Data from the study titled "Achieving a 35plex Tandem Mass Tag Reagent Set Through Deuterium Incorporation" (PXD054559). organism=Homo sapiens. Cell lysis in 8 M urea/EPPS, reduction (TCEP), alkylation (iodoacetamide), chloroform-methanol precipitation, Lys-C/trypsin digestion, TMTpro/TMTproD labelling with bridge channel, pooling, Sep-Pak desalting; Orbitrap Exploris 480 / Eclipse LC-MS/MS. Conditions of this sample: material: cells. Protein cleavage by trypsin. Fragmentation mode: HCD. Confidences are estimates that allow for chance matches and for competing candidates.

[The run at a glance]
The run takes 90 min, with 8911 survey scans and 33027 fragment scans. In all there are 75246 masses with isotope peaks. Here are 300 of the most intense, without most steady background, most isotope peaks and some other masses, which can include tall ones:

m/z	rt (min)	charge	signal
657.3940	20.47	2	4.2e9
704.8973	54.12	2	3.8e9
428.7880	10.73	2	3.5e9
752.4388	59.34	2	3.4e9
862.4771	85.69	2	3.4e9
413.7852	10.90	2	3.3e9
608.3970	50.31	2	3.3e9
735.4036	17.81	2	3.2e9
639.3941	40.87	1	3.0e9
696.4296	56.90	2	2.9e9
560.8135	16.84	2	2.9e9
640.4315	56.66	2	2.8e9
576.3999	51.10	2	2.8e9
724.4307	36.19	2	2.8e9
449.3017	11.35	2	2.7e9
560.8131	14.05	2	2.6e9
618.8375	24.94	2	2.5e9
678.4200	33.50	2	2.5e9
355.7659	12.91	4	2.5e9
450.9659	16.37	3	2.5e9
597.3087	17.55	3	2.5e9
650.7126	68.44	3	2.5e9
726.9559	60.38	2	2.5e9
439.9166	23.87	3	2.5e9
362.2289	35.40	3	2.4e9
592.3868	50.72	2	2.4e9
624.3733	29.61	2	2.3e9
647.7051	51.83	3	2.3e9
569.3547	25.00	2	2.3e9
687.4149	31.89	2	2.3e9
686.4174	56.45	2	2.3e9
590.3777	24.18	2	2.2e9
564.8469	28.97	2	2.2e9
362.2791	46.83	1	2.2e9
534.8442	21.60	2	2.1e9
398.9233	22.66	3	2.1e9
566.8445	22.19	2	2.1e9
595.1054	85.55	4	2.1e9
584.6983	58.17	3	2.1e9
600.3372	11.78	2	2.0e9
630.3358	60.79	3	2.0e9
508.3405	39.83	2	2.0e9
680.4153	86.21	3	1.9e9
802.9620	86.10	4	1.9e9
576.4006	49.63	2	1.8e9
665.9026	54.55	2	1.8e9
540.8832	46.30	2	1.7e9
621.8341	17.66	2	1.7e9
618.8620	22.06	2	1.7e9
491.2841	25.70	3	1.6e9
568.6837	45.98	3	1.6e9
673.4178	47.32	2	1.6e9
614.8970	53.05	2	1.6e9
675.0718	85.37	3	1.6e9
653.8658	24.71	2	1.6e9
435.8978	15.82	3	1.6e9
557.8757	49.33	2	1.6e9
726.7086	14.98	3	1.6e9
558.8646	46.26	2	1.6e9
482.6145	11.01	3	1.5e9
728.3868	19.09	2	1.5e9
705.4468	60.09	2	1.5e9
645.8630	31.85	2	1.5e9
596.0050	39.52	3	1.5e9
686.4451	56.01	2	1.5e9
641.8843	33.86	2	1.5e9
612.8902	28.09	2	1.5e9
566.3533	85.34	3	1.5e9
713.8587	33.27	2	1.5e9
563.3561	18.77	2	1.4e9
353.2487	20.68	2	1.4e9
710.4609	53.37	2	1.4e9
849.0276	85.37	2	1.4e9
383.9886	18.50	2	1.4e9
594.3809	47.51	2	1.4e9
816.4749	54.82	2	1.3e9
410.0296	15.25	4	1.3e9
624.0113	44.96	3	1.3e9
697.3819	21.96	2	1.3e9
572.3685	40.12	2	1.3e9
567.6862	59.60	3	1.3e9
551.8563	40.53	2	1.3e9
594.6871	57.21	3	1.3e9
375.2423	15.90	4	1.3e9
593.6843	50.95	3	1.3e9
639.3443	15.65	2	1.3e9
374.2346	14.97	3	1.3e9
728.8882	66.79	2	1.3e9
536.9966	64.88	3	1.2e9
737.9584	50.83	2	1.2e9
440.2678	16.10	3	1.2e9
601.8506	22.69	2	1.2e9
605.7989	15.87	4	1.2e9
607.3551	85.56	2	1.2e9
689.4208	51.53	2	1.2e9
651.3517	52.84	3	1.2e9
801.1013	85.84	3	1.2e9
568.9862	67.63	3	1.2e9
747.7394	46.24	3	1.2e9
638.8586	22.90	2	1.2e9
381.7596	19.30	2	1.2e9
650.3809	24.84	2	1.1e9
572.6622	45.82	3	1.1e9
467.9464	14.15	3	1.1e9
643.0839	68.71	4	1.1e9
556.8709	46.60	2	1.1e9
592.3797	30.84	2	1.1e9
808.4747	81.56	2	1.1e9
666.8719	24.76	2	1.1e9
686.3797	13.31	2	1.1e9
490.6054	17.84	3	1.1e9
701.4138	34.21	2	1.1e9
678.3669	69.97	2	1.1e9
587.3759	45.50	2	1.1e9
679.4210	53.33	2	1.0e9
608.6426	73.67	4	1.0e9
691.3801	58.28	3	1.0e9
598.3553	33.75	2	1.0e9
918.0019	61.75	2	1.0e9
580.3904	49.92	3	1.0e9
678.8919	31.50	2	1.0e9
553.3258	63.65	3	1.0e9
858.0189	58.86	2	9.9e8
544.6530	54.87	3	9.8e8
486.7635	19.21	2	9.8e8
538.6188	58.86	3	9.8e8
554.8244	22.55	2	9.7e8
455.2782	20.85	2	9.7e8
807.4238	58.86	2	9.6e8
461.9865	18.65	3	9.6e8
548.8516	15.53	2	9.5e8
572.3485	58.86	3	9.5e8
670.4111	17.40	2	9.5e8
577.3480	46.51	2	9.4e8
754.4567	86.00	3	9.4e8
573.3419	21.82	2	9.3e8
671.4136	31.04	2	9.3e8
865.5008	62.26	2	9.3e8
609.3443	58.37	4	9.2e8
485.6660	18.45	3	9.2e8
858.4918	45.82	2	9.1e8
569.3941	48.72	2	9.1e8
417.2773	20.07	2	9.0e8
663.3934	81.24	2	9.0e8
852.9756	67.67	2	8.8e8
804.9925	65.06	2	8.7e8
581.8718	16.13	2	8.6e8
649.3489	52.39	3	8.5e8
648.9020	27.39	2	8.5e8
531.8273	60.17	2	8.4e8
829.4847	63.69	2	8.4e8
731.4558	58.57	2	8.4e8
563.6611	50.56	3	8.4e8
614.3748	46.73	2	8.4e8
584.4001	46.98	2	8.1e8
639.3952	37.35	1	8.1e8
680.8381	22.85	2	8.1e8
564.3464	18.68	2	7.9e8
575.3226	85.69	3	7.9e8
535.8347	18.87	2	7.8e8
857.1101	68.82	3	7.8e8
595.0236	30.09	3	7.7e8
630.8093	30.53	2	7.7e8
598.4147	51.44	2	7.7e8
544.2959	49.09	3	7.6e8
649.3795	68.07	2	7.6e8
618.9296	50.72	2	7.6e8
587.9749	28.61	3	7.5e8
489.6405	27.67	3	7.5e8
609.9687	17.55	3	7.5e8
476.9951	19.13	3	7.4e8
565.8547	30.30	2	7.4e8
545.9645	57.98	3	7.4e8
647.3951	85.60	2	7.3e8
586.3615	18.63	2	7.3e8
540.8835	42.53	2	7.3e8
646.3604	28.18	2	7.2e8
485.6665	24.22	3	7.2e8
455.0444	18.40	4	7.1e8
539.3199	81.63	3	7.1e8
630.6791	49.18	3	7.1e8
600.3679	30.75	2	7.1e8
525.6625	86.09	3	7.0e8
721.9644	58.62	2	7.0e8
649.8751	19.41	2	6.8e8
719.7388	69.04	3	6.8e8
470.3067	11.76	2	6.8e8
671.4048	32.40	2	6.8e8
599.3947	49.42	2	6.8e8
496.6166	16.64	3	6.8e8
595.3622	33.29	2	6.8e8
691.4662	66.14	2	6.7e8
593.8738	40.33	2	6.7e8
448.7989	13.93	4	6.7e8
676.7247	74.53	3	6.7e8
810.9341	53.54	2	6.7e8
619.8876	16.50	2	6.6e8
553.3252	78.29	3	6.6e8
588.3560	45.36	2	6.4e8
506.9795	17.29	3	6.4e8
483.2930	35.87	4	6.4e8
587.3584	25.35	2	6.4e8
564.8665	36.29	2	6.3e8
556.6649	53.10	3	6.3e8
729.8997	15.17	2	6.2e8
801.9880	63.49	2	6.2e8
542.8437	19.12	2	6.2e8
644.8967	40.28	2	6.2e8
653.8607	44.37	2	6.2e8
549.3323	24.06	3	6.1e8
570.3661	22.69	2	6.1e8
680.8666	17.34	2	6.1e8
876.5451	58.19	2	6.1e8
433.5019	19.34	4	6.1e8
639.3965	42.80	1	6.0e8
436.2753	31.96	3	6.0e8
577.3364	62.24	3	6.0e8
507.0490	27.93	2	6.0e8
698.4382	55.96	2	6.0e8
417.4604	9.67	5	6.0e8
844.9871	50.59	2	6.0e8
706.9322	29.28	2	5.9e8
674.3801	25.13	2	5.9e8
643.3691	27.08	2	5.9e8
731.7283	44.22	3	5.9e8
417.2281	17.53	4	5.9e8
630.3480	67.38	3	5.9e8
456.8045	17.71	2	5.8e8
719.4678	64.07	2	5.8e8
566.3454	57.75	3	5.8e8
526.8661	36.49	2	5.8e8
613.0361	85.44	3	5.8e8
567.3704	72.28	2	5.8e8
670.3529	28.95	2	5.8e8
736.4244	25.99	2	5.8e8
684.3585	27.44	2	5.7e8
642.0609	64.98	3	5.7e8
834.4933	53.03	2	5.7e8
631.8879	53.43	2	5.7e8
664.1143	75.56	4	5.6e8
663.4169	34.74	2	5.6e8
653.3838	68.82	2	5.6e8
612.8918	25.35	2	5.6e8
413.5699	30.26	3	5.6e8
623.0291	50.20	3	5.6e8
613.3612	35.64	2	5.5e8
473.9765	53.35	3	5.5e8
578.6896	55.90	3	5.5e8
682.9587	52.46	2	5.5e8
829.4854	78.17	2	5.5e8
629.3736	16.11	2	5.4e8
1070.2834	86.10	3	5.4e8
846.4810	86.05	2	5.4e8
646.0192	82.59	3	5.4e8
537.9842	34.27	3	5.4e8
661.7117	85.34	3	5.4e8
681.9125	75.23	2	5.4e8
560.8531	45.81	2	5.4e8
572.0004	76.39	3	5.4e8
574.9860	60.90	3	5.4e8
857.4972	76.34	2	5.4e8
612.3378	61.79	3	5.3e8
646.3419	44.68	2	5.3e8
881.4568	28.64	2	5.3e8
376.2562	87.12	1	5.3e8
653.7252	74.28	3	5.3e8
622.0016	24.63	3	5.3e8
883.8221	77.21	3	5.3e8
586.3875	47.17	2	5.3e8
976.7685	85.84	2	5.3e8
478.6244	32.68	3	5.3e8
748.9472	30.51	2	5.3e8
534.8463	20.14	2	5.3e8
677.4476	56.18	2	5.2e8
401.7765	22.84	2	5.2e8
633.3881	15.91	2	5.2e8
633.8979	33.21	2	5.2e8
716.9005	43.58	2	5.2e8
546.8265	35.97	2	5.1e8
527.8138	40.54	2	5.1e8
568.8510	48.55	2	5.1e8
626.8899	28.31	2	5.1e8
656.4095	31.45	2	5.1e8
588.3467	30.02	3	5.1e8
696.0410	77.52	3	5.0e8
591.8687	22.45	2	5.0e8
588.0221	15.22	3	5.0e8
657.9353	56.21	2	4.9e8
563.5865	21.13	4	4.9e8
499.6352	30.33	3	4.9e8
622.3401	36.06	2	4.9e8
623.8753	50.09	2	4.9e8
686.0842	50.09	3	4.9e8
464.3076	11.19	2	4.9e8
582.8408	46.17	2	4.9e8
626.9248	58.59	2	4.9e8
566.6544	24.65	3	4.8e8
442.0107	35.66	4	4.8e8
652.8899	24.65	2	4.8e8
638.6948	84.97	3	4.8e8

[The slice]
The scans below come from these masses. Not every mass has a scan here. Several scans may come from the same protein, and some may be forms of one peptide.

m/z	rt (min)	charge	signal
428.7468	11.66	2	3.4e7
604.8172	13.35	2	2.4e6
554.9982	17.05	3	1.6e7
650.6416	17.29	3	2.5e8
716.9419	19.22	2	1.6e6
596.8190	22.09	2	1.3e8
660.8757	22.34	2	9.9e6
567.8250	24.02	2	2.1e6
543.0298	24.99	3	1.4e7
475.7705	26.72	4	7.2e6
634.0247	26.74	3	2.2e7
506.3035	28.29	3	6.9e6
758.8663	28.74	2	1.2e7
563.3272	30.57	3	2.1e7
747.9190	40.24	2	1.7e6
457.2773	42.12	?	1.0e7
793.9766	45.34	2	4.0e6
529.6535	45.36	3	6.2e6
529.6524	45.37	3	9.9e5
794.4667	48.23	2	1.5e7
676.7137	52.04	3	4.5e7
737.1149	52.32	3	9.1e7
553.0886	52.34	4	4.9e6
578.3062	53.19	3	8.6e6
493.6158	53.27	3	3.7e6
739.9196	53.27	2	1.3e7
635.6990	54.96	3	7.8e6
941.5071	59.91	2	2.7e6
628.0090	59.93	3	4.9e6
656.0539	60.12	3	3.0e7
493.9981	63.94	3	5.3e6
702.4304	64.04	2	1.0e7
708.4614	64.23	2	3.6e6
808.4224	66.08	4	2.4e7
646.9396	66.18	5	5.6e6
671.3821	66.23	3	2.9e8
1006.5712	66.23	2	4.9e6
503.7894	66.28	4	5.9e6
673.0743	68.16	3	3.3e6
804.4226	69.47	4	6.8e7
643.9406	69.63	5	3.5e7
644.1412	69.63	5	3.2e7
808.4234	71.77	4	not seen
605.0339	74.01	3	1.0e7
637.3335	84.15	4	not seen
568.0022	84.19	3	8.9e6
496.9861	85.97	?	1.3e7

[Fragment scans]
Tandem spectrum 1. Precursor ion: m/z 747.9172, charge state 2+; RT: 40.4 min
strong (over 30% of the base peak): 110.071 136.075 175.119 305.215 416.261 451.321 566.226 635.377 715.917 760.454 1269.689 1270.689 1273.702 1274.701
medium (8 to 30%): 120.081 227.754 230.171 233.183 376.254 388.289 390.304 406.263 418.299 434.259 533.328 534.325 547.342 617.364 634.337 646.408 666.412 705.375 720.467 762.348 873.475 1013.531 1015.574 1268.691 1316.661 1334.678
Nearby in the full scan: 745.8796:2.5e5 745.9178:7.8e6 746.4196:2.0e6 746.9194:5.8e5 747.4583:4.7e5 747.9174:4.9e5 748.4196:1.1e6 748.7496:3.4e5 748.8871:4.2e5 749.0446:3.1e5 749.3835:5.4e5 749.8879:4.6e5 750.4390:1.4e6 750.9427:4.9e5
Annotated peaks: y1 175.119; y3 416.261; y8 873.475; b1 418.299; y10-CH4SO 1013.531; b8-CH4SO 1015.574; a1 390.304; prec-CH4SO^2 715.917; whole tag 305.215
Call: (tmtpro)-IGM(ox)GATLDIQR (0.90)
Protein: Ubiquitin-associated domain-containing protein 2 (UBAC2, Q8NBM4)

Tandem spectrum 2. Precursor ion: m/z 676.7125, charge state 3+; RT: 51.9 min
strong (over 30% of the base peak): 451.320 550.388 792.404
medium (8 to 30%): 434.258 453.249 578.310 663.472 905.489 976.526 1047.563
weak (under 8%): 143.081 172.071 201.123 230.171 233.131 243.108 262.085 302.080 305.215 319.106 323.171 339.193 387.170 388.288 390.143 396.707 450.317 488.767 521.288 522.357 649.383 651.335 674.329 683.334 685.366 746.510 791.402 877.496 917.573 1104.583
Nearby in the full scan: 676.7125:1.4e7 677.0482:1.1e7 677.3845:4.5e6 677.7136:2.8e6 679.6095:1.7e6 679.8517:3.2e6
Annotated peaks: y1 451.320; y2 550.388; y3 663.472; b1 434.258; b2 521.288; b3 578.310; b5 792.404; b6 905.489; b7 976.526; b8 1047.563; b9 1104.583; y4-CH4SO 746.510; y6-CH4SO 917.573; a6 877.496; internal-AA 143.081; internal-GN 172.071; internal-AGN 243.108; internal-NM(ox) 262.085; internal-GNM(ox) 319.106; internal-AGNM(ox) 390.143; whole tag 305.215
Call: (tmtpro)-ESGVDIAAGNM(ox)LVK(tmtpro) (0.99)
Protein: Trifunctional purine biosynthetic protein adenosine-3 (GART, P22102)

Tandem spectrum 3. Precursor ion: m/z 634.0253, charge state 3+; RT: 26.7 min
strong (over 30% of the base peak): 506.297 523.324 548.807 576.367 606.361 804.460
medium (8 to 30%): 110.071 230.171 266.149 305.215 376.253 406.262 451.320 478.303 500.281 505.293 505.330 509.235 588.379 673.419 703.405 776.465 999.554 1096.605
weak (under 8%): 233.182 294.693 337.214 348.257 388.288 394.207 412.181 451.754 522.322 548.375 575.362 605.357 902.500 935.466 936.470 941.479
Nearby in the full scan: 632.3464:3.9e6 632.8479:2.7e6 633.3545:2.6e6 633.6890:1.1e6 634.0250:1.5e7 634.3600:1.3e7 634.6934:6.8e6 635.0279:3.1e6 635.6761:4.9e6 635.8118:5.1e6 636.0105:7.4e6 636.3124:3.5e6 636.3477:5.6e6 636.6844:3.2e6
Annotated peaks: y1 451.320; y2 588.379; y2^2 294.693; y3 703.405; y5 902.500; y5^2 451.754; y6 999.554; y6^2 500.281; y7 1096.605; y7^2 548.807; b1 406.262; b2 505.330; b3 576.367; b4 673.419; b5 804.460; a3 548.375; a5 776.465; internal-PPA 266.149; internal-PPAQ 394.207; internal-PAQD 412.181; internal-PPAQD 509.235; imm. H 110.071; whole tag 305.215
Call: (tmtpro)-TVAPMPPAQDHK(tmtpro) (0.99)
Protein: Trifunctional purine biosynthetic protein adenosine-3 (GART, P22102)

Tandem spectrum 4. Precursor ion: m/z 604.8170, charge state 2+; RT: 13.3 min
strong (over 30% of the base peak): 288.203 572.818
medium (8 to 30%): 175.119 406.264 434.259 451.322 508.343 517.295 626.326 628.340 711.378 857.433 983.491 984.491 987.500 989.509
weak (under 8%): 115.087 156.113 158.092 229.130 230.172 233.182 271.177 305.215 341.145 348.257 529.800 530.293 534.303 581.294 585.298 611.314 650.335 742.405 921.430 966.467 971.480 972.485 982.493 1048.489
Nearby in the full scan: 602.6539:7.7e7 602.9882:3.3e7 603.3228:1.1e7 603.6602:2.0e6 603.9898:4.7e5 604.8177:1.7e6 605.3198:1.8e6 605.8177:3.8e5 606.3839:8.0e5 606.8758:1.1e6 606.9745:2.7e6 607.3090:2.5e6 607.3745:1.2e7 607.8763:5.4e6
Annotated peaks: y1 175.119; y2 288.203; y5 628.340; b1 434.259; b2 581.294; b5 921.430; y1-NH3 158.092; y2-NH3 271.177; y5-NH3 611.314; y6-CH4SO 711.378; b2-CH4SO 517.295; b4-CH4SO 742.405; b5-CH4SO 857.433; a1 406.264; prec-CH4SO^2 572.818; internal-PQD 341.145; whole tag 305.215
Call: (tmtpro)-EM(ox)PQDLR (0.95)
Protein: Small glutamine-rich tetratricopeptide repeat-containing protein alpha (SGTA, O43765)

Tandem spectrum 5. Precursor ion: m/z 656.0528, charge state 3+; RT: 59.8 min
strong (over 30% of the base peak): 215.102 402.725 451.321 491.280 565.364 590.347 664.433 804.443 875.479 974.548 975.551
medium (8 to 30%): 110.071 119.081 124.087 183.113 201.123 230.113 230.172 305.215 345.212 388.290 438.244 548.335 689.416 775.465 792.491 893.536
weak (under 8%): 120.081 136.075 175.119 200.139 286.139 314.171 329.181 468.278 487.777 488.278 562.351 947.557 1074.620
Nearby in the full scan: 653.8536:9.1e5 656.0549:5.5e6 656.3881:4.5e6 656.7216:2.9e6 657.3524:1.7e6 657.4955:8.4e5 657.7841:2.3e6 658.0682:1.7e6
Annotated peaks: y1 451.321; y2 565.364; y3 664.433; y4 792.491; y5 893.536; b2 491.280; b3 590.347; b4 689.416; b5 804.443; b6 875.479; b7 974.548; y2-NH3 548.335; y4-NH3 775.465; a3 562.351; internal-VT-H2O 183.113; internal-VT 201.123; internal-VD 215.102; internal-TQ 230.113; internal-VDA 286.139; internal-VVD 314.171; internal-VTQ 329.181; whole tag 305.215; b7+i 975.551
Call: (tmtpro)-GEVVDAVVTQVNK(tmtpro) (0.99)
Protein: DNA-directed RNA polymerase II subunit RPB7 (POLR2G, P62487)

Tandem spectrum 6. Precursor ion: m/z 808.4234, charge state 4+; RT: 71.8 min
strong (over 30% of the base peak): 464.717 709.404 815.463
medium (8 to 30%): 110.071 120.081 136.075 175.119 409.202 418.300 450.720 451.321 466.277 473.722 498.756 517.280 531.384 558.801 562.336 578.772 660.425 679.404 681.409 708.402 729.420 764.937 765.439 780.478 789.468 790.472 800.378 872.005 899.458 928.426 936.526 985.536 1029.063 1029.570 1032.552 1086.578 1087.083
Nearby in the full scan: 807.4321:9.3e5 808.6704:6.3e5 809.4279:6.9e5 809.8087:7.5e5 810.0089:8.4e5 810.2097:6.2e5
Annotated peaks: y1 175.119; y4 466.277; y13^2 729.420; y14^2 764.937; y15^2 815.463; y16^2 872.005; y17^2 936.526; y19^2 1029.063; y20^2 1086.578; b6^2 473.722; y8-NH3 985.536; b6-H2O 928.426; b6-H2O^2 464.717; b8-H2O^2 578.772; imm. H 110.071; y14^2+i 765.439; y19^2+i 1029.570; y20^2+i 1087.083
Call: (tmtpro)-HM(ox)DGGQIDGQEITATAVLAPWPRPPPR (0.90)
Protein: RNA-binding protein with serine-rich domain 1 (RNPS1, Q15287)

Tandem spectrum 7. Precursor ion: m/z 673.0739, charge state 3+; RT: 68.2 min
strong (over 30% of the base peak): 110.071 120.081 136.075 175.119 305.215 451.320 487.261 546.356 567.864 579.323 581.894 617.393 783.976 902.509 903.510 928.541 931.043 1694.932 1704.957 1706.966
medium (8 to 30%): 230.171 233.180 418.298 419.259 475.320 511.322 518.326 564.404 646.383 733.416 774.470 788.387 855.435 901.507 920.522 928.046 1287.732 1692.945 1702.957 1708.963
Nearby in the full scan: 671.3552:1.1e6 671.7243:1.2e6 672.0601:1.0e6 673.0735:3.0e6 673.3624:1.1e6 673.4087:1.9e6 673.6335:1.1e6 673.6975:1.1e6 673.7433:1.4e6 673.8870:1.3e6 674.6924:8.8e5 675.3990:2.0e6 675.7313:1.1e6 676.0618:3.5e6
Annotated peaks: y1 175.119; y5 579.323; y7 855.435; y8 1287.732; b2 475.320; b3 546.356; b4 617.393; b6^2 581.894; b10^2 783.976; imm. F 120.081; imm. Y 136.075; whole tag 305.215
Call: (tmtpro)-GLAAIK(tmtpro)FEGAIYR (0.98)
Protein: Trifunctional purine biosynthetic protein adenosine-3 (GART, P22102)

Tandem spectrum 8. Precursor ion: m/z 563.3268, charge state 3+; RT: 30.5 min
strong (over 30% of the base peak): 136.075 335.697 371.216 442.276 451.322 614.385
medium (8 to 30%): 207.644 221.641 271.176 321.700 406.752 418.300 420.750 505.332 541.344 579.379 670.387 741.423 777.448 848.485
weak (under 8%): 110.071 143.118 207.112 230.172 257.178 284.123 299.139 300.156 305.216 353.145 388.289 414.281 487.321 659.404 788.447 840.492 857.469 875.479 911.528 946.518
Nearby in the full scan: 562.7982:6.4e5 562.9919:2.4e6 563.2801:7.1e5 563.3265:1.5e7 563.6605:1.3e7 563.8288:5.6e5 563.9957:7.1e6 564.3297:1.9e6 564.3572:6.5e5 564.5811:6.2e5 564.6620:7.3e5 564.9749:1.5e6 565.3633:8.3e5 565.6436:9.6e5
Annotated peaks: y1 451.322; y2 614.385; y3 777.448; y4 848.485; b1 442.276; b1^2 221.641; b2 541.344; b2^2 271.176; b3 670.387; b3^2 335.697; b4 741.423; b4^2 371.216; b5 840.492; b5^2 420.750; b6 911.528; a1 414.281; internal-VEA 300.156; imm. H 110.071; imm. Y 136.075; whole tag 305.216
Call: (tmtpro)-HVEAVAYYK(tmtpro) (0.99)
Protein: Small glutamine-rich tetratricopeptide repeat-containing protein alpha (SGTA, O43765)

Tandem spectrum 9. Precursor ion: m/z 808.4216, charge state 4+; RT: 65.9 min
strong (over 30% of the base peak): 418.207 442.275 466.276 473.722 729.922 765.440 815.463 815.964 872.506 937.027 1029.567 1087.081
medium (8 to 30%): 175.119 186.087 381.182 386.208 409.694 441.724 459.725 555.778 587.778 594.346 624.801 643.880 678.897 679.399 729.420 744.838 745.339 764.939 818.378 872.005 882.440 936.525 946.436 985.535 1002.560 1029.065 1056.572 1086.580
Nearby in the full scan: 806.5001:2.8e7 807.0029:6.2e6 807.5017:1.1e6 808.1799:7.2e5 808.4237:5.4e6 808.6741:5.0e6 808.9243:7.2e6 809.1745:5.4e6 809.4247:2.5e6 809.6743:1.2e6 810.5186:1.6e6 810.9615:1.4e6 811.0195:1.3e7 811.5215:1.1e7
The same precursor as scan 6, but 6 min earlier. The peaks in common include scan 6's y4, y13^2, y14^2, y15^2, y16^2, y17^2, y19^2 and y20^2.
Annotated peaks: y1 175.119; y4 466.276; y8 1002.560; y12^2 678.897; y13^2 729.420; y14^2 764.939; y15^2 815.463; y16^2 872.005; y17^2 936.525; y19^2 1029.065; y20^2 1086.580; b1 442.275; b4^2 381.182; b5 818.378; b5^2 409.694; b6 946.436; b6^2 473.722; b8^2 587.778; b11^2 744.838; y8-NH3 985.535; y9-NH3 1056.572; b6-CH4SO 882.440; internal-GQ 186.087; y12^2+i 679.399; y13^2+i 729.922; b11^2+i 745.339; y14^2+i 765.440; y15^2+i 815.964; y16^2+i 872.506
Call: (tmtpro)-HM(ox)DGGQIDGQEITATAVLAPWPRPPPR (0.99)
Protein: RNA-binding protein with serine-rich domain 1 (RNPS1, Q15287)

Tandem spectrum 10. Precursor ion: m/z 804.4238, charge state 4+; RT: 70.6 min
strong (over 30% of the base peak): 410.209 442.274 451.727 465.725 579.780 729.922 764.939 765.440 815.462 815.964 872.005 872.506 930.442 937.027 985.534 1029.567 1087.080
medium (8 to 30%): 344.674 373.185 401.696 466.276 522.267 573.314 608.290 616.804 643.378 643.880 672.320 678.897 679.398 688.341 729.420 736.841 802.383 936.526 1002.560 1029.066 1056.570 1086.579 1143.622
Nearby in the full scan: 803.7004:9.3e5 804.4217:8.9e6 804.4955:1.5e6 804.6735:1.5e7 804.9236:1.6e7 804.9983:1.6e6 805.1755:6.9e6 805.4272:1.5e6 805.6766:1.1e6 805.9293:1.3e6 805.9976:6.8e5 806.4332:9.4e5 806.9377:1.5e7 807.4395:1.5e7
Compared with scan 9, the neutral mass is about 15.99 Da lighter. The peaks in common include that scan's y12^2, y13^2, y14^2, y15^2, y16^2, y17^2, y19^2 and y20^2. Moved by the same mass, divided by the ion's charge: scan 9's b4^2 to 373.185, b5 to 802.383, b5^2 to 401.696, b6 to 930.442, b6^2 to 465.725.
Annotated peaks: y4 466.276; y8 1002.560; y11^2 643.378; y12^2 678.897; y13^2 729.420; y14^2 764.939; y15^2 815.462; y16^2 872.005; y17^2 936.526; y19^2 1029.066; y20^2 1086.579; b1 442.274; b2 573.314; b3 688.341; b3^2 344.674; b4^2 373.185; b5 802.383; b5^2 401.696; b6 930.442; b6^2 465.725; b7^2 522.267; b8^2 579.780; b9^2 608.290; b10^2 672.320; b11^2 736.841; y8-NH3 985.534; y9-NH3 1056.570; y11^2+i 643.880; y12^2+i 679.398; y13^2+i 729.922; y14^2+i 765.440; y15^2+i 815.964; y16^2+i 872.506; y17^2+i 937.027; y19^2+i 1029.567; y20^2+i 1087.080
Call: (tmtpro)-HMDGGQIDGQEITATAVLAPWPRPPPR (0.99)
Protein: RNA-binding protein with serine-rich domain 1 (RNPS1, Q15287)

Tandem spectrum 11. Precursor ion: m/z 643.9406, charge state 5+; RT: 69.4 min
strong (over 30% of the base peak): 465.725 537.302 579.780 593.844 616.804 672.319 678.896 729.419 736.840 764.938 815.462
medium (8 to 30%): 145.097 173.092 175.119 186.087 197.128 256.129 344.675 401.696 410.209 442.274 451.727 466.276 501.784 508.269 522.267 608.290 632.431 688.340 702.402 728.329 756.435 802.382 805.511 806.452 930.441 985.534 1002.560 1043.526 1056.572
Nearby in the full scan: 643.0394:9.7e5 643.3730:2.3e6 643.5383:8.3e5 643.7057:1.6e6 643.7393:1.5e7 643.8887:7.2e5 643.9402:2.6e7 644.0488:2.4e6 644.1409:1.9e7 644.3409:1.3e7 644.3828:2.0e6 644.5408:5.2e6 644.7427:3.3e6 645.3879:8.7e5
Annotated peaks: y1 175.119; y4 466.276; y8 1002.560; y8^2 501.784; y9^2 537.302; y10^2 593.844; y12^2 678.896; y13^2 729.419; y14^2 764.938; y15^2 815.462; b1 442.274; b3 688.340; b3^2 344.675; b5 802.382; b5^2 401.696; b6 930.441; b6^2 465.725; b7 1043.526; b7^2 522.267; b8^2 579.780; b9^2 608.290; b10^2 672.319; b11^2 736.840; y6-NH3 702.402; y8-NH3 985.534; y9-NH3 1056.572; y15-H2O^2 806.452; b11-NH3^2 728.329; internal-TA-CO 145.097; internal-TA 173.092; internal-GQ 186.087
Call: (tmtpro)-HMDGGQIDGQEITATAVLAPWPRPPPR at M+1 (0.99)
Protein: RNA-binding protein with serine-rich domain 1 (RNPS1, Q15287)

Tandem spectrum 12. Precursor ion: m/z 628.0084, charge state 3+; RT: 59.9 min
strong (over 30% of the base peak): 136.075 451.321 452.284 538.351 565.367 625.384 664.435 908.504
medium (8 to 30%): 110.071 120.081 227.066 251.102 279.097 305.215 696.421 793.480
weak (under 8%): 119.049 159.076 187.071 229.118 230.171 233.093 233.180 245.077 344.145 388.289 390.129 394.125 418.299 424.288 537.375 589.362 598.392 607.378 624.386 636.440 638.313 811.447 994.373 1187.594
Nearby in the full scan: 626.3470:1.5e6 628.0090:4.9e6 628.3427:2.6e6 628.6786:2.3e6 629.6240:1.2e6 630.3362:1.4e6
Annotated peaks: y1 451.321; y2 538.351; y3 625.384; y4 696.421; y5 811.447; b1 452.284; b2 565.367; b3 664.435; b4 793.480; b5 908.504; y3-H2O 607.378; a1 424.288; a2 537.375; a3 636.440; internal-AS 159.076; internal-DA 187.071; internal-ED-H2O 227.066; internal-VE 229.118; internal-ED 245.077; internal-DY-CO 251.102; internal-DY 279.097; internal-VED 344.145; internal-DYD 394.125; imm. F 120.081; imm. Y 136.075; whole tag 305.215
Call: (tmtpro)-FLVEDYDASSK(tmtpro) (0.99)
Protein: 1-phosphatidylinositol 4,5-bisphosphate phosphodiesterase delta-1 (PLCD1, P51178)

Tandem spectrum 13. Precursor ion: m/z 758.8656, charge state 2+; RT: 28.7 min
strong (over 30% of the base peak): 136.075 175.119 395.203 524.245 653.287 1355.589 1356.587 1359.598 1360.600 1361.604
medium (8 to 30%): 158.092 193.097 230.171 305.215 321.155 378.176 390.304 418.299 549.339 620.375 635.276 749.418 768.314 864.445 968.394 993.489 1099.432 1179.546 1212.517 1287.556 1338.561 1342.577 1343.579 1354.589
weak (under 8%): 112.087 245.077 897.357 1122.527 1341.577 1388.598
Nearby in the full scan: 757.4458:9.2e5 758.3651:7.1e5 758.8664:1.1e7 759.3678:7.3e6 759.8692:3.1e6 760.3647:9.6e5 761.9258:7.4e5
Annotated peaks: y1 175.119; y3 395.203; y4 524.245; y5 653.287; y6 768.314; y7 897.357; y8 968.394; y9 1099.432; b1 418.299; b2 549.339; b3 620.375; b4 749.418; b5 864.445; b6 993.489; b7 1122.527; b8 1179.546; y1-NH3 158.092; y2-NH3 321.155; y3-NH3 378.176; y5-H2O 635.276; a1 390.304; internal-ED 245.077; imm. R-NH3 112.087; imm. Y 136.075; whole tag 305.215
Call: (tmtpro)-LMAEDEEGYR (0.99)
Protein: SWI/SNF-related matrix-associated actin-dependent regulator of chromatin subfamily A member 4 (SMARCA4, P51532) (or a close relative)

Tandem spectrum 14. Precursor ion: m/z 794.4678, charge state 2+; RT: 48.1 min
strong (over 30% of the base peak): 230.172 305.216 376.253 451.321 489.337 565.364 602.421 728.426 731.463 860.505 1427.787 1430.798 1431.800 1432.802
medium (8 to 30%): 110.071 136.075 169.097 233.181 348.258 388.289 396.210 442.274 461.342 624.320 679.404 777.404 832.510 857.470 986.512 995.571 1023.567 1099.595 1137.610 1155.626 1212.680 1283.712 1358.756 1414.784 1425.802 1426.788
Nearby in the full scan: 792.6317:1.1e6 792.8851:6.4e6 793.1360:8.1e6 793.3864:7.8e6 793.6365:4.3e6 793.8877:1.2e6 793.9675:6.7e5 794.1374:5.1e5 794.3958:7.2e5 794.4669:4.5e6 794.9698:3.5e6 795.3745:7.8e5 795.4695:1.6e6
Annotated peaks: y1 451.321; y2 565.364; y3 728.426; y4 857.470; y5 986.512; y6 1099.595; y7 1212.680; b1 376.253; b2 489.337; b3 602.421; b4 731.463; b5 860.505; b6 1023.567; b7 1137.610; a1 348.258; a2 461.342; a5 832.510; a6 995.571; imm. Y 136.075; whole tag 305.216
Call: (tmtpro)-ALLEEYNK(tmtpro) (0.99)
Protein: Dynactin subunit 3 (DCTN3, O75935)

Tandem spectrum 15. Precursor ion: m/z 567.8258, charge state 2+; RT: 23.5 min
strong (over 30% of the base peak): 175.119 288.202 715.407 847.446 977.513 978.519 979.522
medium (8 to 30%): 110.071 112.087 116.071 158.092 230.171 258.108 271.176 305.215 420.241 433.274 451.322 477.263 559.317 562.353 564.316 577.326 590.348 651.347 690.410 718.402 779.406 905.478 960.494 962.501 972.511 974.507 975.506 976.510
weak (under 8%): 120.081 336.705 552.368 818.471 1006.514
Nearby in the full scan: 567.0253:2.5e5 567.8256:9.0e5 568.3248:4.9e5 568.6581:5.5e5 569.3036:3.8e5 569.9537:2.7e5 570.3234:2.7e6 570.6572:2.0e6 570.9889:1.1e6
Annotated peaks: y1 175.119; y2 288.202; y6 715.407; b1 420.241; b2 477.263; b3 590.348; b4 718.402; b5 847.446; y1-NH3 158.092; y2-NH3 271.176; a3 562.353; a4 690.410; prec-NH3^2 559.317; internal-QE 258.108; imm. R-NH3 112.087; whole tag 305.215
Call: (tmtpro)-DGLQELR (0.99)
Protein: Cytoplasmic dynein 2 heavy chain 1 (DYNC2H1, Q8NCM8)

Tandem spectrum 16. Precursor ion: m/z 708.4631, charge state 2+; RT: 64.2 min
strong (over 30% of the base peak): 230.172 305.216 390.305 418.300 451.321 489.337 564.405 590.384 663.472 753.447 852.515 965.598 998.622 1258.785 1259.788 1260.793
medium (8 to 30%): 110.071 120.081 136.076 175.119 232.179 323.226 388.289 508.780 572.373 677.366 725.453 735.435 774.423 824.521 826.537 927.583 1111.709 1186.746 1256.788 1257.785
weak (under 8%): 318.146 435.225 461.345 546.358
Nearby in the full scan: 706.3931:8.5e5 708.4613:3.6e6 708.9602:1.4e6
Annotated peaks: y1 451.321; y2 564.405; y3 663.472; y4 826.537; y5 927.583; y6 998.622; b1 418.300; b2 489.337; b3 590.384; b4 753.447; b5 852.515; b6 965.598; b3-H2O 572.373; b4-H2O 735.435; a1 390.305; a2 461.345; a4 725.453; a5 824.521; internal-ATYV 435.225; imm. Y 136.076; whole tag 305.216
Call: (tmtpro)-LATYVLK(tmtpro) (0.99)
Protein: Cytoplasmic dynein 2 heavy chain 1 (DYNC2H1, Q8NCM8)

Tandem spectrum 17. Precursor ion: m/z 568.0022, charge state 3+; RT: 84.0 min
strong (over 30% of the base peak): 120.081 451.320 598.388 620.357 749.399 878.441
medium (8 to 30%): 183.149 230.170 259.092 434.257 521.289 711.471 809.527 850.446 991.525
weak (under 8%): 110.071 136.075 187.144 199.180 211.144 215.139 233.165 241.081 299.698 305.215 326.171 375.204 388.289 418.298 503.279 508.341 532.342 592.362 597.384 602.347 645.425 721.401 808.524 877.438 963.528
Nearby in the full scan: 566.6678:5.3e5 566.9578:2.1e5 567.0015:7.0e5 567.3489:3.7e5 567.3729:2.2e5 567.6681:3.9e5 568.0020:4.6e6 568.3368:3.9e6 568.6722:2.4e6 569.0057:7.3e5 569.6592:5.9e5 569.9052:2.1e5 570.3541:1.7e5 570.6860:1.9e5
Annotated peaks: y1 451.320; y2 598.388; y2^2 299.698; y3 711.471; b1 434.257; b2 521.289; b3 620.357; b4 749.399; b5 878.441; b6 991.525; b2-H2O 503.279; b3-H2O 602.347; a3 592.362; a4 721.401; a5 850.446; a6 963.528; internal-EE-H2O 241.081; internal-EE 259.092; imm. F 120.081; whole tag 305.215
Call: (tmtpro)-ESVEELLFK(tmtpro) (0.99)
Protein: Cytoplasmic dynein 2 heavy chain 1 (DYNC2H1, Q8NCM8)

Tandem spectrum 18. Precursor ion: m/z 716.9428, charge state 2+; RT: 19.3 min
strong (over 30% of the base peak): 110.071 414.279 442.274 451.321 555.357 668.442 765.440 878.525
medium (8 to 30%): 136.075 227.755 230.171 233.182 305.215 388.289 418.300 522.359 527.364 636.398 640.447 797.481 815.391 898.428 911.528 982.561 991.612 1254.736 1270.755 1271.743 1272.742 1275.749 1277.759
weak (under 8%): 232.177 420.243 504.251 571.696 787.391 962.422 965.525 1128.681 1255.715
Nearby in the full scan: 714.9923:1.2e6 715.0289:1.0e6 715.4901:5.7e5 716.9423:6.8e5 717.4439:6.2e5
Annotated peaks: y1 451.321; y2 522.359; y3 636.398; y4 765.440; y5 878.525; y6 991.612; b1 442.274; b2 555.357; b3 668.442; b4 797.481; b5 911.528; b6 982.561; b6-NH3 965.525; a1 414.279; a2 527.364; a3 640.447; imm. H 110.071; whole tag 305.215
Call: (tmtpro)-HIIENAK(tmtpro) (0.90); alternatively (tmtpro)-HLLENAK(tmtpro) (0.05)
Protein: SWI/SNF-related matrix-associated actin-dependent regulator of chromatin subfamily A member 4 (SMARCA4, P51532) (or a close relative)

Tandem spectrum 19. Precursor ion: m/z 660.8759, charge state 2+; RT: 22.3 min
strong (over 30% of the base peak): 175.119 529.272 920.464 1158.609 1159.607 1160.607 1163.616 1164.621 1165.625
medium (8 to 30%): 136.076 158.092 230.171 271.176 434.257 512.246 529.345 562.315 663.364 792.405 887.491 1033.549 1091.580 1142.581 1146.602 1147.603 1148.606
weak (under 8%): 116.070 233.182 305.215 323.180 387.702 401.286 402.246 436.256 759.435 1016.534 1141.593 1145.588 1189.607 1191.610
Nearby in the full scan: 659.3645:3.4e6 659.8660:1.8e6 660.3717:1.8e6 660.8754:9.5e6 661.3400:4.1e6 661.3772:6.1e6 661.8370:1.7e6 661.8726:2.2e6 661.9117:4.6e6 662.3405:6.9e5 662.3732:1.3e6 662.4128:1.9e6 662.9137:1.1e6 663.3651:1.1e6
Annotated peaks: y1 175.119; y3 401.286; y4 529.345; y6 759.435; y7 887.491; b1 434.257; b2 562.315; b3 663.364; b4 792.405; b5 920.464; b6 1033.549; y1-NH3 158.092; y2-NH3 271.176; whole tag 305.215
Call: (tmtpro)-EQTEQILR (0.99)
Protein: Trifunctional purine biosynthetic protein adenosine-3 (GART, P22102)

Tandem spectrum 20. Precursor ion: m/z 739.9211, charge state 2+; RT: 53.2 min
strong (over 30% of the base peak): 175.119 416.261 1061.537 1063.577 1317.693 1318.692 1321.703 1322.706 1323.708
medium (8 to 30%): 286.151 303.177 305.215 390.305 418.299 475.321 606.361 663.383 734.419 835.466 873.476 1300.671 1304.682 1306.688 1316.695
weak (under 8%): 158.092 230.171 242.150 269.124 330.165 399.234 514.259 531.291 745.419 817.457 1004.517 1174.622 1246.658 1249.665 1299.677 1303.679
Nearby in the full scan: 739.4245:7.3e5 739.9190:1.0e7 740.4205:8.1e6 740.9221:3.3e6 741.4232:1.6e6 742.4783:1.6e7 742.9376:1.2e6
Compared with scan 1, the neutral mass is about 15.99 Da lighter. Recurring here: that scan's b1, y1, y3 and y8.
Annotated peaks: y1 175.119; y2 303.177; y3 416.261; y4 531.291; y6 745.419; y8 873.476; y9 1004.517; y10 1061.537; b1 418.299; b2 475.321; b3 606.361; b4 663.383; b5 734.419; b6 835.466; b8 1063.577; y1-NH3 158.092; y2-NH3 286.151; y3-NH3 399.234; y4-NH3 514.259; b6-H2O 817.457; a1 390.305; internal-IQ 242.150; internal-TLD 330.165; whole tag 305.215
Call: (tmtpro)-IGMGATLDIQR (0.99)
Protein: Ubiquitin-associated domain-containing protein 2 (UBAC2, Q8NBM4)

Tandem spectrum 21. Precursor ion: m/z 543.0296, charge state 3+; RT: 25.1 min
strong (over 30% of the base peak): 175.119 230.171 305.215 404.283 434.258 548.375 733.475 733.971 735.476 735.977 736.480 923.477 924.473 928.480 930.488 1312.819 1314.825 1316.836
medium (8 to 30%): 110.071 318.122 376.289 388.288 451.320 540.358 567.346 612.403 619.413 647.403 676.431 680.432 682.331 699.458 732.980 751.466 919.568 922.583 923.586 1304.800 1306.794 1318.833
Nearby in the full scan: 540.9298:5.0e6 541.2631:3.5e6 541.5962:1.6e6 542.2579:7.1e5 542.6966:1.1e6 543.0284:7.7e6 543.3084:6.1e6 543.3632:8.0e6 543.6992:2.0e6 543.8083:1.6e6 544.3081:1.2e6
Annotated peaks: y1 451.320; y2 548.375; y6^2 612.403; b1 404.283; b4 647.403; b5^2 540.358; a1 376.289; a4 619.413; whole tag 305.215
Call: (tmtpro)-VSGVK(tmtpro)PK(tmtpro) (0.98)
Protein: Tyrosyl-DNA phosphodiesterase 1 (TDP1, Q9NUW8)

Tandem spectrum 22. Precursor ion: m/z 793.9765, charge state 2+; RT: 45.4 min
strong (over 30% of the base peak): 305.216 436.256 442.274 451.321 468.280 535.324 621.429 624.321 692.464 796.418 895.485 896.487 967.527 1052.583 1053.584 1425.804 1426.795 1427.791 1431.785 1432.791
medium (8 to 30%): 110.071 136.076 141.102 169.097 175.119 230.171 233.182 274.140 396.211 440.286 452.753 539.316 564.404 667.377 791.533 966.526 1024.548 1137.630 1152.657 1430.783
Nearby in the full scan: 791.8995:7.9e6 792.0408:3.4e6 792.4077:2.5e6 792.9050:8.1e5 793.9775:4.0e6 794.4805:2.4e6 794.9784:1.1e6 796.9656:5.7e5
Annotated peaks: y1 451.321; y2 564.404; y3 621.429; y4 692.464; y5 791.533; b1 468.280; b2 539.316; b3 667.377; b4 796.418; b5 895.485; b6 966.526; a1 440.286; imm. Y 136.076; whole tag 305.216
Call: (tmtpro)-YAQEVAGLK(tmtpro) (0.99)
Protein: CAP-Gly domain-containing linker protein 2 (CLIP2, Q9UDT6)

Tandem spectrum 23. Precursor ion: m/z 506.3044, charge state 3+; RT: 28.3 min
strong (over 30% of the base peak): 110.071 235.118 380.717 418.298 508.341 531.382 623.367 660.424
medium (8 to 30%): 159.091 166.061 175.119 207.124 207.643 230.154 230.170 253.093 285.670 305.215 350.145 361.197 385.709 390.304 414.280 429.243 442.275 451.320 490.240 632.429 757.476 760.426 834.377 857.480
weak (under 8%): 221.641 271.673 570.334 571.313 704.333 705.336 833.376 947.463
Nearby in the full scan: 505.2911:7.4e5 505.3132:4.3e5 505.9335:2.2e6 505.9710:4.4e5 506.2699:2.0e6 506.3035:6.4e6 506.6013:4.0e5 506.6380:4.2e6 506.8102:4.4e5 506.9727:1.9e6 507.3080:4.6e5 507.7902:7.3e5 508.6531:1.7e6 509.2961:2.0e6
Annotated peaks: y1 451.320; y2 508.341; y3 623.367; y4 760.426; y4^2 380.717; y5 857.480; y5^2 429.243; b1 418.298; b2 531.382; b3 660.424; b4 757.476; a1 390.304; a3 632.429; internal-PH-CO 207.124; internal-PH 235.118; internal-HN(deam) 253.093; internal-PHN(deam) 350.145; imm. H 110.071; whole tag 305.215
Call: (tmtpro)-ILEPHN(deam)GK(tmtpro) (0.99)
Protein: Tyrosine-protein phosphatase non-receptor type 1 (PTPN1, P18031)

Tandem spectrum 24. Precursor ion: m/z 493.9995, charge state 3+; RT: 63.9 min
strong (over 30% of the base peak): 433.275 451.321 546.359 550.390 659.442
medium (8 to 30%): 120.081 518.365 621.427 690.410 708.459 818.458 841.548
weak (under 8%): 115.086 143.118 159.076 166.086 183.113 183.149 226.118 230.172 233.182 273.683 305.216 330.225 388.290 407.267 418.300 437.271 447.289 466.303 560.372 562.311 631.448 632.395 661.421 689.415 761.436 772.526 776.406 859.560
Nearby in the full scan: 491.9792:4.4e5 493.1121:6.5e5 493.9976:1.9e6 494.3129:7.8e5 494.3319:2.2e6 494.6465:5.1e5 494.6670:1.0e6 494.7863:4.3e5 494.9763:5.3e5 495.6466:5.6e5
Annotated peaks: y1 451.321; y2 550.390; y3 621.427; y4 708.459; b1 433.275; b2 546.359; b3 659.442; b4 772.526; b5 859.560; b5-H2O 841.548; a2 518.365; a3 631.448; internal-SA 159.076; whole tag 305.216
Call: (tmtpro)-QLLISAVK(tmtpro) (0.90)
Protein: Ribonuclease P protein subunit p14 (RPP14, O95059)

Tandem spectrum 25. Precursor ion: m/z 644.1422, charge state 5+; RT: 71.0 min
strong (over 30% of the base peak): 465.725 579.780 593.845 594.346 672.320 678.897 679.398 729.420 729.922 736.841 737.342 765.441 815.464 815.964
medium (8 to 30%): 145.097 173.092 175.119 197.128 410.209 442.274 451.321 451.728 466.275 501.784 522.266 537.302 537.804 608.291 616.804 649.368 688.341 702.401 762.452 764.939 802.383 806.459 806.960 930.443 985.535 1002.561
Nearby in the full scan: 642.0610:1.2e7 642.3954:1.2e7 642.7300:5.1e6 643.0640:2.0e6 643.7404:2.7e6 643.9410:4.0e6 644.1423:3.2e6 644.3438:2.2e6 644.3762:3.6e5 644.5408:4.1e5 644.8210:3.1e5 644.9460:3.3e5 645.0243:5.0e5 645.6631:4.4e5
Annotated peaks: y1 175.119; y4 466.275; y8 1002.561; y8^2 501.784; y9^2 537.302; y10^2 593.845; y12^2 678.897; y13^2 729.420; y14^2 764.939; y15^2 815.464; b1 442.274; b3 688.341; b5 802.383; b6 930.443; b6^2 465.725; b7^2 522.266; b8^2 579.780; b9^2 608.291; b10^2 672.320; b11^2 736.841; y6-NH3 702.401; y8-NH3 985.535; y15-H2O^2 806.459; internal-TA-CO 145.097; internal-TA 173.092; y9^2+i 537.804; y10^2+i 594.346; y12^2+i 679.398; y13^2+i 729.922; b11^2+i 737.342; y14^2+i 765.441; y15-H2O^2+i 806.960; y15^2+i 815.964
Call: (tmtpro)-HMDGGQIDGQEITATAVLAPWPRPPPR at M+2 (0.99)
Protein: RNA-binding protein with serine-rich domain 1 (RNPS1, Q15287)

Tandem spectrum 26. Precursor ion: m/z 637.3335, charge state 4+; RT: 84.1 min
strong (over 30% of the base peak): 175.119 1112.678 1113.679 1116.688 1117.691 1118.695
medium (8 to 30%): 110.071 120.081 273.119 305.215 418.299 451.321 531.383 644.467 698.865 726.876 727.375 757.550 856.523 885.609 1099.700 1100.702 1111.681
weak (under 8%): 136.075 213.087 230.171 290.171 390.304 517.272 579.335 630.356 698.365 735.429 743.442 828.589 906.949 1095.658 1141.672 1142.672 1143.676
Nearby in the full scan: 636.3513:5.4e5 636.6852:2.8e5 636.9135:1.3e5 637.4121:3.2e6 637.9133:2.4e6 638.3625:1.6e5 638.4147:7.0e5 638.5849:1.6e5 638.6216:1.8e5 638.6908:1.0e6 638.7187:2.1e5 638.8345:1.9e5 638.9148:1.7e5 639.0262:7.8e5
Annotated peaks: y1 175.119; y5 579.335; y5^2 290.171; y7 735.429; b8^2 698.365; b9^2 726.876; imm. H 110.071; imm. F 120.081; imm. Y 136.075; whole tag 305.215; b8^2+i 698.865; b9^2+i 727.375
Call: (tmtpro)-YDRLEIWDGFPDVGPHIGR (0.90)
Protein: Neuropilin-1 (NRP1, O14786)
Likely co-fragmented peptide: (tmtpro)-LLLLAGVDR [z=2] - y5 517.272; b2 531.383; y6 630.356; b3 644.467; y7 743.442; b4 757.550; b5 828.589; y8 856.523; b6 885.609; b8 1099.700

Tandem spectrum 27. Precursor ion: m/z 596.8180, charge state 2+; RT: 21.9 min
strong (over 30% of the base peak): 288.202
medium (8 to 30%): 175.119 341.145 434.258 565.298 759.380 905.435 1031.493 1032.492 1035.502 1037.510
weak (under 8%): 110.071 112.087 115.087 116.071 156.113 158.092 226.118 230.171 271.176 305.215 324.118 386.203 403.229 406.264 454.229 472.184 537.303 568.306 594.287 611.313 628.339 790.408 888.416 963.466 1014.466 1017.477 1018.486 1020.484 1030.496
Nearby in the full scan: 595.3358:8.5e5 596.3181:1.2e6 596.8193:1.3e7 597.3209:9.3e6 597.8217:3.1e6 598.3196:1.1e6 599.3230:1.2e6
Compared with scan 4, this peptide measures about 16.00 Da lighter. The peaks in common include that scan's b1, y1, y2 and y5. Shifted by that mass: scan 4's b2 to 565.298, b5 to 905.435.
Annotated peaks: y1 175.119; y2 288.202; y3 403.229; y5 628.339; y6 759.380; b1 434.258; b2 565.298; b4 790.408; b5 905.435; y1-NH3 158.092; y2-NH3 271.176; y3-NH3 386.203; y5-NH3 611.313; b5-NH3 888.416; a1 406.264; a2 537.303; internal-PQ 226.118; internal-PQD 341.145; internal-PQDL 454.229; internal-MPQD 472.184; imm. R-NH3 112.087; whole tag 305.215
Call: (tmtpro)-EMPQDLR (0.99)
Protein: Small glutamine-rich tetratricopeptide repeat-containing protein alpha (SGTA, O43765)

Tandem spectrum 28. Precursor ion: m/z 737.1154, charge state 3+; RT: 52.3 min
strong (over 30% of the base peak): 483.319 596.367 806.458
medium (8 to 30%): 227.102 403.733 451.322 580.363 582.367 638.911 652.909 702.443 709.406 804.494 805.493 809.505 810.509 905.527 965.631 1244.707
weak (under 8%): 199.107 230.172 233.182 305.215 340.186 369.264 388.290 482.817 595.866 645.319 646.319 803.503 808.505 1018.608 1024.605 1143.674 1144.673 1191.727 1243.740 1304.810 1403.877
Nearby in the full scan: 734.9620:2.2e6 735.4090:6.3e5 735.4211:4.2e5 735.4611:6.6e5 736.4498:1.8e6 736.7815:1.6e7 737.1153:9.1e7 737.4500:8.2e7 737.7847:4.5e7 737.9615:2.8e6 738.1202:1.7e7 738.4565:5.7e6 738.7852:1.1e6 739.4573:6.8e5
Annotated peaks: y1 451.322; y2 580.363; y3 709.406; y4 806.458; y4^2 403.733; y5 905.527; y6 1018.608; y8 1244.707; b1^2 369.264; b3 965.631; b3^2 483.319; b5 1191.727; b5^2 596.367; b6 1304.810; b6^2 652.909; b7 1403.877; b7^2 702.443; internal-PE-CO 199.107; internal-PE 227.102; internal-PEI 340.186; whole tag 305.215
Call: (tmtpro)-K(tmtpro)LDPEIVPEEK(tmtpro) (0.99)
Protein: mRNA cap guanine-N(7) methyltransferase (RNMT, O43148)

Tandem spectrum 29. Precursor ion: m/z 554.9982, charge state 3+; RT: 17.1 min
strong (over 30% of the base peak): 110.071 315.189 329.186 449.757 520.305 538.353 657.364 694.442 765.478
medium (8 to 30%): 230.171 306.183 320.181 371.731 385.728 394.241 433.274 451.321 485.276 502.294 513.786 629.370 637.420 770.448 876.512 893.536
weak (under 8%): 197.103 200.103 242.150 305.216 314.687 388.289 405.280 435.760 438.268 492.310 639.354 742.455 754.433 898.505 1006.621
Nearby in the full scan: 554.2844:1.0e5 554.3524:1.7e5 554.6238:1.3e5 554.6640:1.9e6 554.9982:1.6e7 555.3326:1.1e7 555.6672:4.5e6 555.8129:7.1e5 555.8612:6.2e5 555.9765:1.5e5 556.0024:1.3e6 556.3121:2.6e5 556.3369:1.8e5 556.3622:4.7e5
Annotated peaks: y1 451.321; y2 538.353; y3 637.420; y4 694.442; y5 765.478; y6 893.536; y7 1006.621; b1 433.274; b2 520.305; b3 657.364; b3^2 329.186; b4 770.448; b4^2 385.728; b5 898.505; b5^2 449.757; b6^2 485.276; b7^2 513.786; y6-NH3 876.512; y6-H2O^2 438.268; b2-H2O 502.294; b3-H2O 639.354; b3-H2O^2 320.181; a1 405.280; a2 492.310; a3 629.370; a4 742.455; internal-QA 200.103; internal-LQ 242.150; imm. H 110.071; whole tag 305.216
Call: (tmtpro)-QSHLQAGVSK(tmtpro) (0.99)
Protein: Cytoplasmic dynein 2 heavy chain 1 (DYNC2H1, Q8NCM8)

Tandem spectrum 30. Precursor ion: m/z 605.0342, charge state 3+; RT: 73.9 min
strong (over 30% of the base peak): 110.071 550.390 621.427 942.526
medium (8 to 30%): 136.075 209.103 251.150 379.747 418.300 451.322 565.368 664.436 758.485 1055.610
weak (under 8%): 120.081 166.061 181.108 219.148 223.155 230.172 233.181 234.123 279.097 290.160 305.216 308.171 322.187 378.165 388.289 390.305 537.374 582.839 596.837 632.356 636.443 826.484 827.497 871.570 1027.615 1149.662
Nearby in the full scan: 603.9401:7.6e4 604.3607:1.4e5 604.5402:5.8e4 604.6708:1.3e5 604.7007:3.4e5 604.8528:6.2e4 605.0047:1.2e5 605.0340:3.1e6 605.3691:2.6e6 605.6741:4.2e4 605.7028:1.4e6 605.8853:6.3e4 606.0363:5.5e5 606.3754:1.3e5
Annotated peaks: y1 451.322; y2 550.390; y3 621.427; y4 758.485; y4^2 379.747; y5 871.570; y7 1149.662; b1 418.300; b2 565.368; b3 664.436; b4 827.497; b5 942.526; b6 1055.610; b7^2 596.837; b8^2 632.356; a1 390.305; a2 537.374; a3 636.443; a6 1027.615; internal-HA-CO 181.108; internal-HA 209.103; internal-LH-CO 223.155; internal-LH 251.150; internal-YD 279.097; internal-HAV 308.171; internal-LHA 322.187; internal-VYD 378.165; imm. H 110.071; imm. F 120.081; imm. Y 136.075; whole tag 305.216
Call: (tmtpro)-LFVYDLHAVK(tmtpro) (0.99)
Protein: Ubiquitin-associated domain-containing protein 2 (UBAC2, Q8NBM4)

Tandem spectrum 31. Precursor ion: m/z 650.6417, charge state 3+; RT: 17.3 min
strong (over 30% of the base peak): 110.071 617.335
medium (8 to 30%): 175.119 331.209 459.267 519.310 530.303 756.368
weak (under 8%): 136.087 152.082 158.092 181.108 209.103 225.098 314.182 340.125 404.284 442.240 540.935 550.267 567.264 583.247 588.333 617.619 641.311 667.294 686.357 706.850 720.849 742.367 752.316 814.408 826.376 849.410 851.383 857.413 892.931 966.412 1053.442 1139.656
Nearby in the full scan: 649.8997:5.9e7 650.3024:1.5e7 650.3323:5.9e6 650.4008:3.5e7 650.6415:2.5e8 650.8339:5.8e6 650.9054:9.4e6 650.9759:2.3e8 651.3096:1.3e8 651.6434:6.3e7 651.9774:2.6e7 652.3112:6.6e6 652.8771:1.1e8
Annotated peaks: no ion series assigned
Call: unknown

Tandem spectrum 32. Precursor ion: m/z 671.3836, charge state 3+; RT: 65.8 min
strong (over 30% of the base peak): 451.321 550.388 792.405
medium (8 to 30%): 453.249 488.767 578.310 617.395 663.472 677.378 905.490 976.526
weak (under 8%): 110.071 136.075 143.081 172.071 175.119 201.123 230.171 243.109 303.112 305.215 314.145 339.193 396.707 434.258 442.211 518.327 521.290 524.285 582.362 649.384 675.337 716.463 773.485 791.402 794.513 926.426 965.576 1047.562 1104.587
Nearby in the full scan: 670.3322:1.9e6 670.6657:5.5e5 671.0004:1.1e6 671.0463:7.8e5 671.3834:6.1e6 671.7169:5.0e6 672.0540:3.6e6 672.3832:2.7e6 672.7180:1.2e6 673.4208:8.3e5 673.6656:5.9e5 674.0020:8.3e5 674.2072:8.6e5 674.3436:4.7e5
Relative to scan 2, this peptide measures about 15.99 Da lighter. Shared peaks include scan 2's b5, b6, b7, b8, b9, y1, y2 and y3.
Annotated peaks: y1 451.321; y2 550.388; y3 663.472; y4 794.513; y6 965.576; b1 434.258; b2 521.290; b3 578.310; b4 677.378; b5 792.405; b6 905.490; b7 976.526; b8 1047.562; b9 1104.587; a4 649.384; internal-AA 143.081; internal-GN 172.071; internal-AGN 243.109; internal-GNM 303.112; internal-AAGN 314.145; whole tag 305.215
Call: (tmtpro)-ESGVDIAAGNMLVK(tmtpro) (0.99)
Protein: Trifunctional purine biosynthetic protein adenosine-3 (GART, P22102)

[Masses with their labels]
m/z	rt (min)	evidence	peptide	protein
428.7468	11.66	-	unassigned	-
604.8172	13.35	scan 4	(tmtpro)-EM(ox)PQDLR	SGTA
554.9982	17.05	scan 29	(tmtpro)-QSHLQAGVSK(tmtpro)	DYNC2H1
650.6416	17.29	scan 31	unassigned	-
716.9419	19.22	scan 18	(tmtpro)-HIIENAK(tmtpro)	SMARCA4 (or a close relative)
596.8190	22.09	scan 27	(tmtpro)-EMPQDLR	SGTA
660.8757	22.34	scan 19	(tmtpro)-EQTEQILR	GART
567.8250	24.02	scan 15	(tmtpro)-DGLQELR	DYNC2H1
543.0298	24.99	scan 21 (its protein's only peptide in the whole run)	(tmtpro)-VSGVK(tmtpro)PK(tmtpro)	TDP1 (rests on one peptide)
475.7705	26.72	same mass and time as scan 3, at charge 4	(tmtpro)-TVAPMPPAQDHK(tmtpro)	GART
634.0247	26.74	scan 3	(tmtpro)-TVAPMPPAQDHK(tmtpro)	GART
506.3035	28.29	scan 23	(tmtpro)-ILEPHN(deam)GK(tmtpro)	PTPN1
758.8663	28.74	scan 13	(tmtpro)-LMAEDEEGYR	SMARCA4 (or a close relative)
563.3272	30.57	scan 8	(tmtpro)-HVEAVAYYK(tmtpro)	SGTA
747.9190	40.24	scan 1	(tmtpro)-IGM(ox)GATLDIQR	UBAC2
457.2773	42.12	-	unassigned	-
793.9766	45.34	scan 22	(tmtpro)-YAQEVAGLK(tmtpro)	CLIP2
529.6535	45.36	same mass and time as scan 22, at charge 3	(tmtpro)-YAQEVAGLK(tmtpro)	CLIP2
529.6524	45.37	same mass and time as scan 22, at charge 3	(tmtpro)-YAQEVAGLK(tmtpro)	CLIP2
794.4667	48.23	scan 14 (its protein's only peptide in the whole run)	(tmtpro)-ALLEEYNK(tmtpro)	DCTN3 (rests on one peptide)
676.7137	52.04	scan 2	(tmtpro)-ESGVDIAAGNM(ox)LVK(tmtpro)	GART
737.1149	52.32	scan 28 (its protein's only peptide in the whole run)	(tmtpro)-K(tmtpro)LDPEIVPEEK(tmtpro)	RNMT (rests on one peptide)
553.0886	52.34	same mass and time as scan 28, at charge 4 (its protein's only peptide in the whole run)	(tmtpro)-K(tmtpro)LDPEIVPEEK(tmtpro)	RNMT (rests on one peptide)
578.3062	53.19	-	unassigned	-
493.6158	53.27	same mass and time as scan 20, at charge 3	(tmtpro)-IGMGATLDIQR	UBAC2
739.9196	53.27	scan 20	(tmtpro)-IGMGATLDIQR	UBAC2
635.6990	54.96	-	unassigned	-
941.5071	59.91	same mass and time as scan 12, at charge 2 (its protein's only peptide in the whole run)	(tmtpro)-FLVEDYDASSK(tmtpro)	PLCD1 (rests on one peptide)
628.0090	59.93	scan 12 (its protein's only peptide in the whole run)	(tmtpro)-FLVEDYDASSK(tmtpro)	PLCD1 (rests on one peptide)
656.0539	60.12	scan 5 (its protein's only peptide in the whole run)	(tmtpro)-GEVVDAVVTQVNK(tmtpro)	POLR2G (rests on one peptide)
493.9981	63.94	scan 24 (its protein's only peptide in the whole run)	(tmtpro)-QLLISAVK(tmtpro)	RPP14 (rests on one peptide)
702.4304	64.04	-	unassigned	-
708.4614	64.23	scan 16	(tmtpro)-LATYVLK(tmtpro)	DYNC2H1
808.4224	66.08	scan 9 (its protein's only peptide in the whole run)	(tmtpro)-HM(ox)DGGQIDGQEITATAVLAPWPRPPPR	RNPS1 (rests on one peptide)
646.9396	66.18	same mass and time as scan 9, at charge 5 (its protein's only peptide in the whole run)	(tmtpro)-HM(ox)DGGQIDGQEITATAVLAPWPRPPPR	RNPS1 (rests on one peptide)
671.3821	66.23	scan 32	(tmtpro)-ESGVDIAAGNMLVK(tmtpro)	GART
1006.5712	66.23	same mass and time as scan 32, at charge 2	(tmtpro)-ESGVDIAAGNMLVK(tmtpro)	GART
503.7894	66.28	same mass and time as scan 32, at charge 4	(tmtpro)-ESGVDIAAGNMLVK(tmtpro)	GART
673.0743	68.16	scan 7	(tmtpro)-GLAAIK(tmtpro)FEGAIYR	GART
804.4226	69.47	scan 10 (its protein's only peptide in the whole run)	(tmtpro)-HMDGGQIDGQEITATAVLAPWPRPPPR	RNPS1 (rests on one peptide)
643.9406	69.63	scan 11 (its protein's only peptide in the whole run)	(tmtpro)-HMDGGQIDGQEITATAVLAPWPRPPPR at M+1	RNPS1 (rests on one peptide)
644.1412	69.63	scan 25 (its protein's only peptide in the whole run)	(tmtpro)-HMDGGQIDGQEITATAVLAPWPRPPPR at M+2	RNPS1 (rests on one peptide)
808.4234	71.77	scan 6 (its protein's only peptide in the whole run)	(tmtpro)-HM(ox)DGGQIDGQEITATAVLAPWPRPPPR	RNPS1 (rests on one peptide)
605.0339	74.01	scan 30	(tmtpro)-LFVYDLHAVK(tmtpro)	UBAC2
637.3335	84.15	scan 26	(tmtpro)-YDRLEIWDGFPDVGPHIGR	NRP1
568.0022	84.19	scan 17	(tmtpro)-ESVEELLFK(tmtpro)	DYNC2H1
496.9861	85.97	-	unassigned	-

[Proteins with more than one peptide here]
- Scans 1, 20 and 30: 2 peptides of Ubiquitin-associated domain-containing protein 2 (UBAC2, Q8NBM4). These scans cover residues 40-49 and 233-243 of its 344 residues.
- Scans 2, 3, 7, 19 and 32: 4 peptides of Trifunctional purine biosynthetic protein adenosine-3 (GART, P22102). These scans cover residues 208-219, 406-418, 439-452 and 744-751 of its 1010 residues.
- Scans 4, 8 and 27: 2 peptides of Small glutamine-rich tetratricopeptide repeat-containing protein alpha (SGTA, O43765). These scans cover residues 70-76 and 175-183 of its 313 residues.
- Scans 13 and 18: 2 peptides of SWI/SNF-related matrix-associated actin-dependent regulator of chromatin subfamily A member 4 (SMARCA4, P51532). These scans cover residues 530-539 and 705-711 of its 1647 residues. Each could also come from a close relative.
- Scans 15, 16, 17 and 29: 4 peptides of Cytoplasmic dynein 2 heavy chain 1 (DYNC2H1, Q8NCM8). These scans cover residues 720-726, 2238-2244, 2894-2903 and 3061-3069 of its 4307 residues.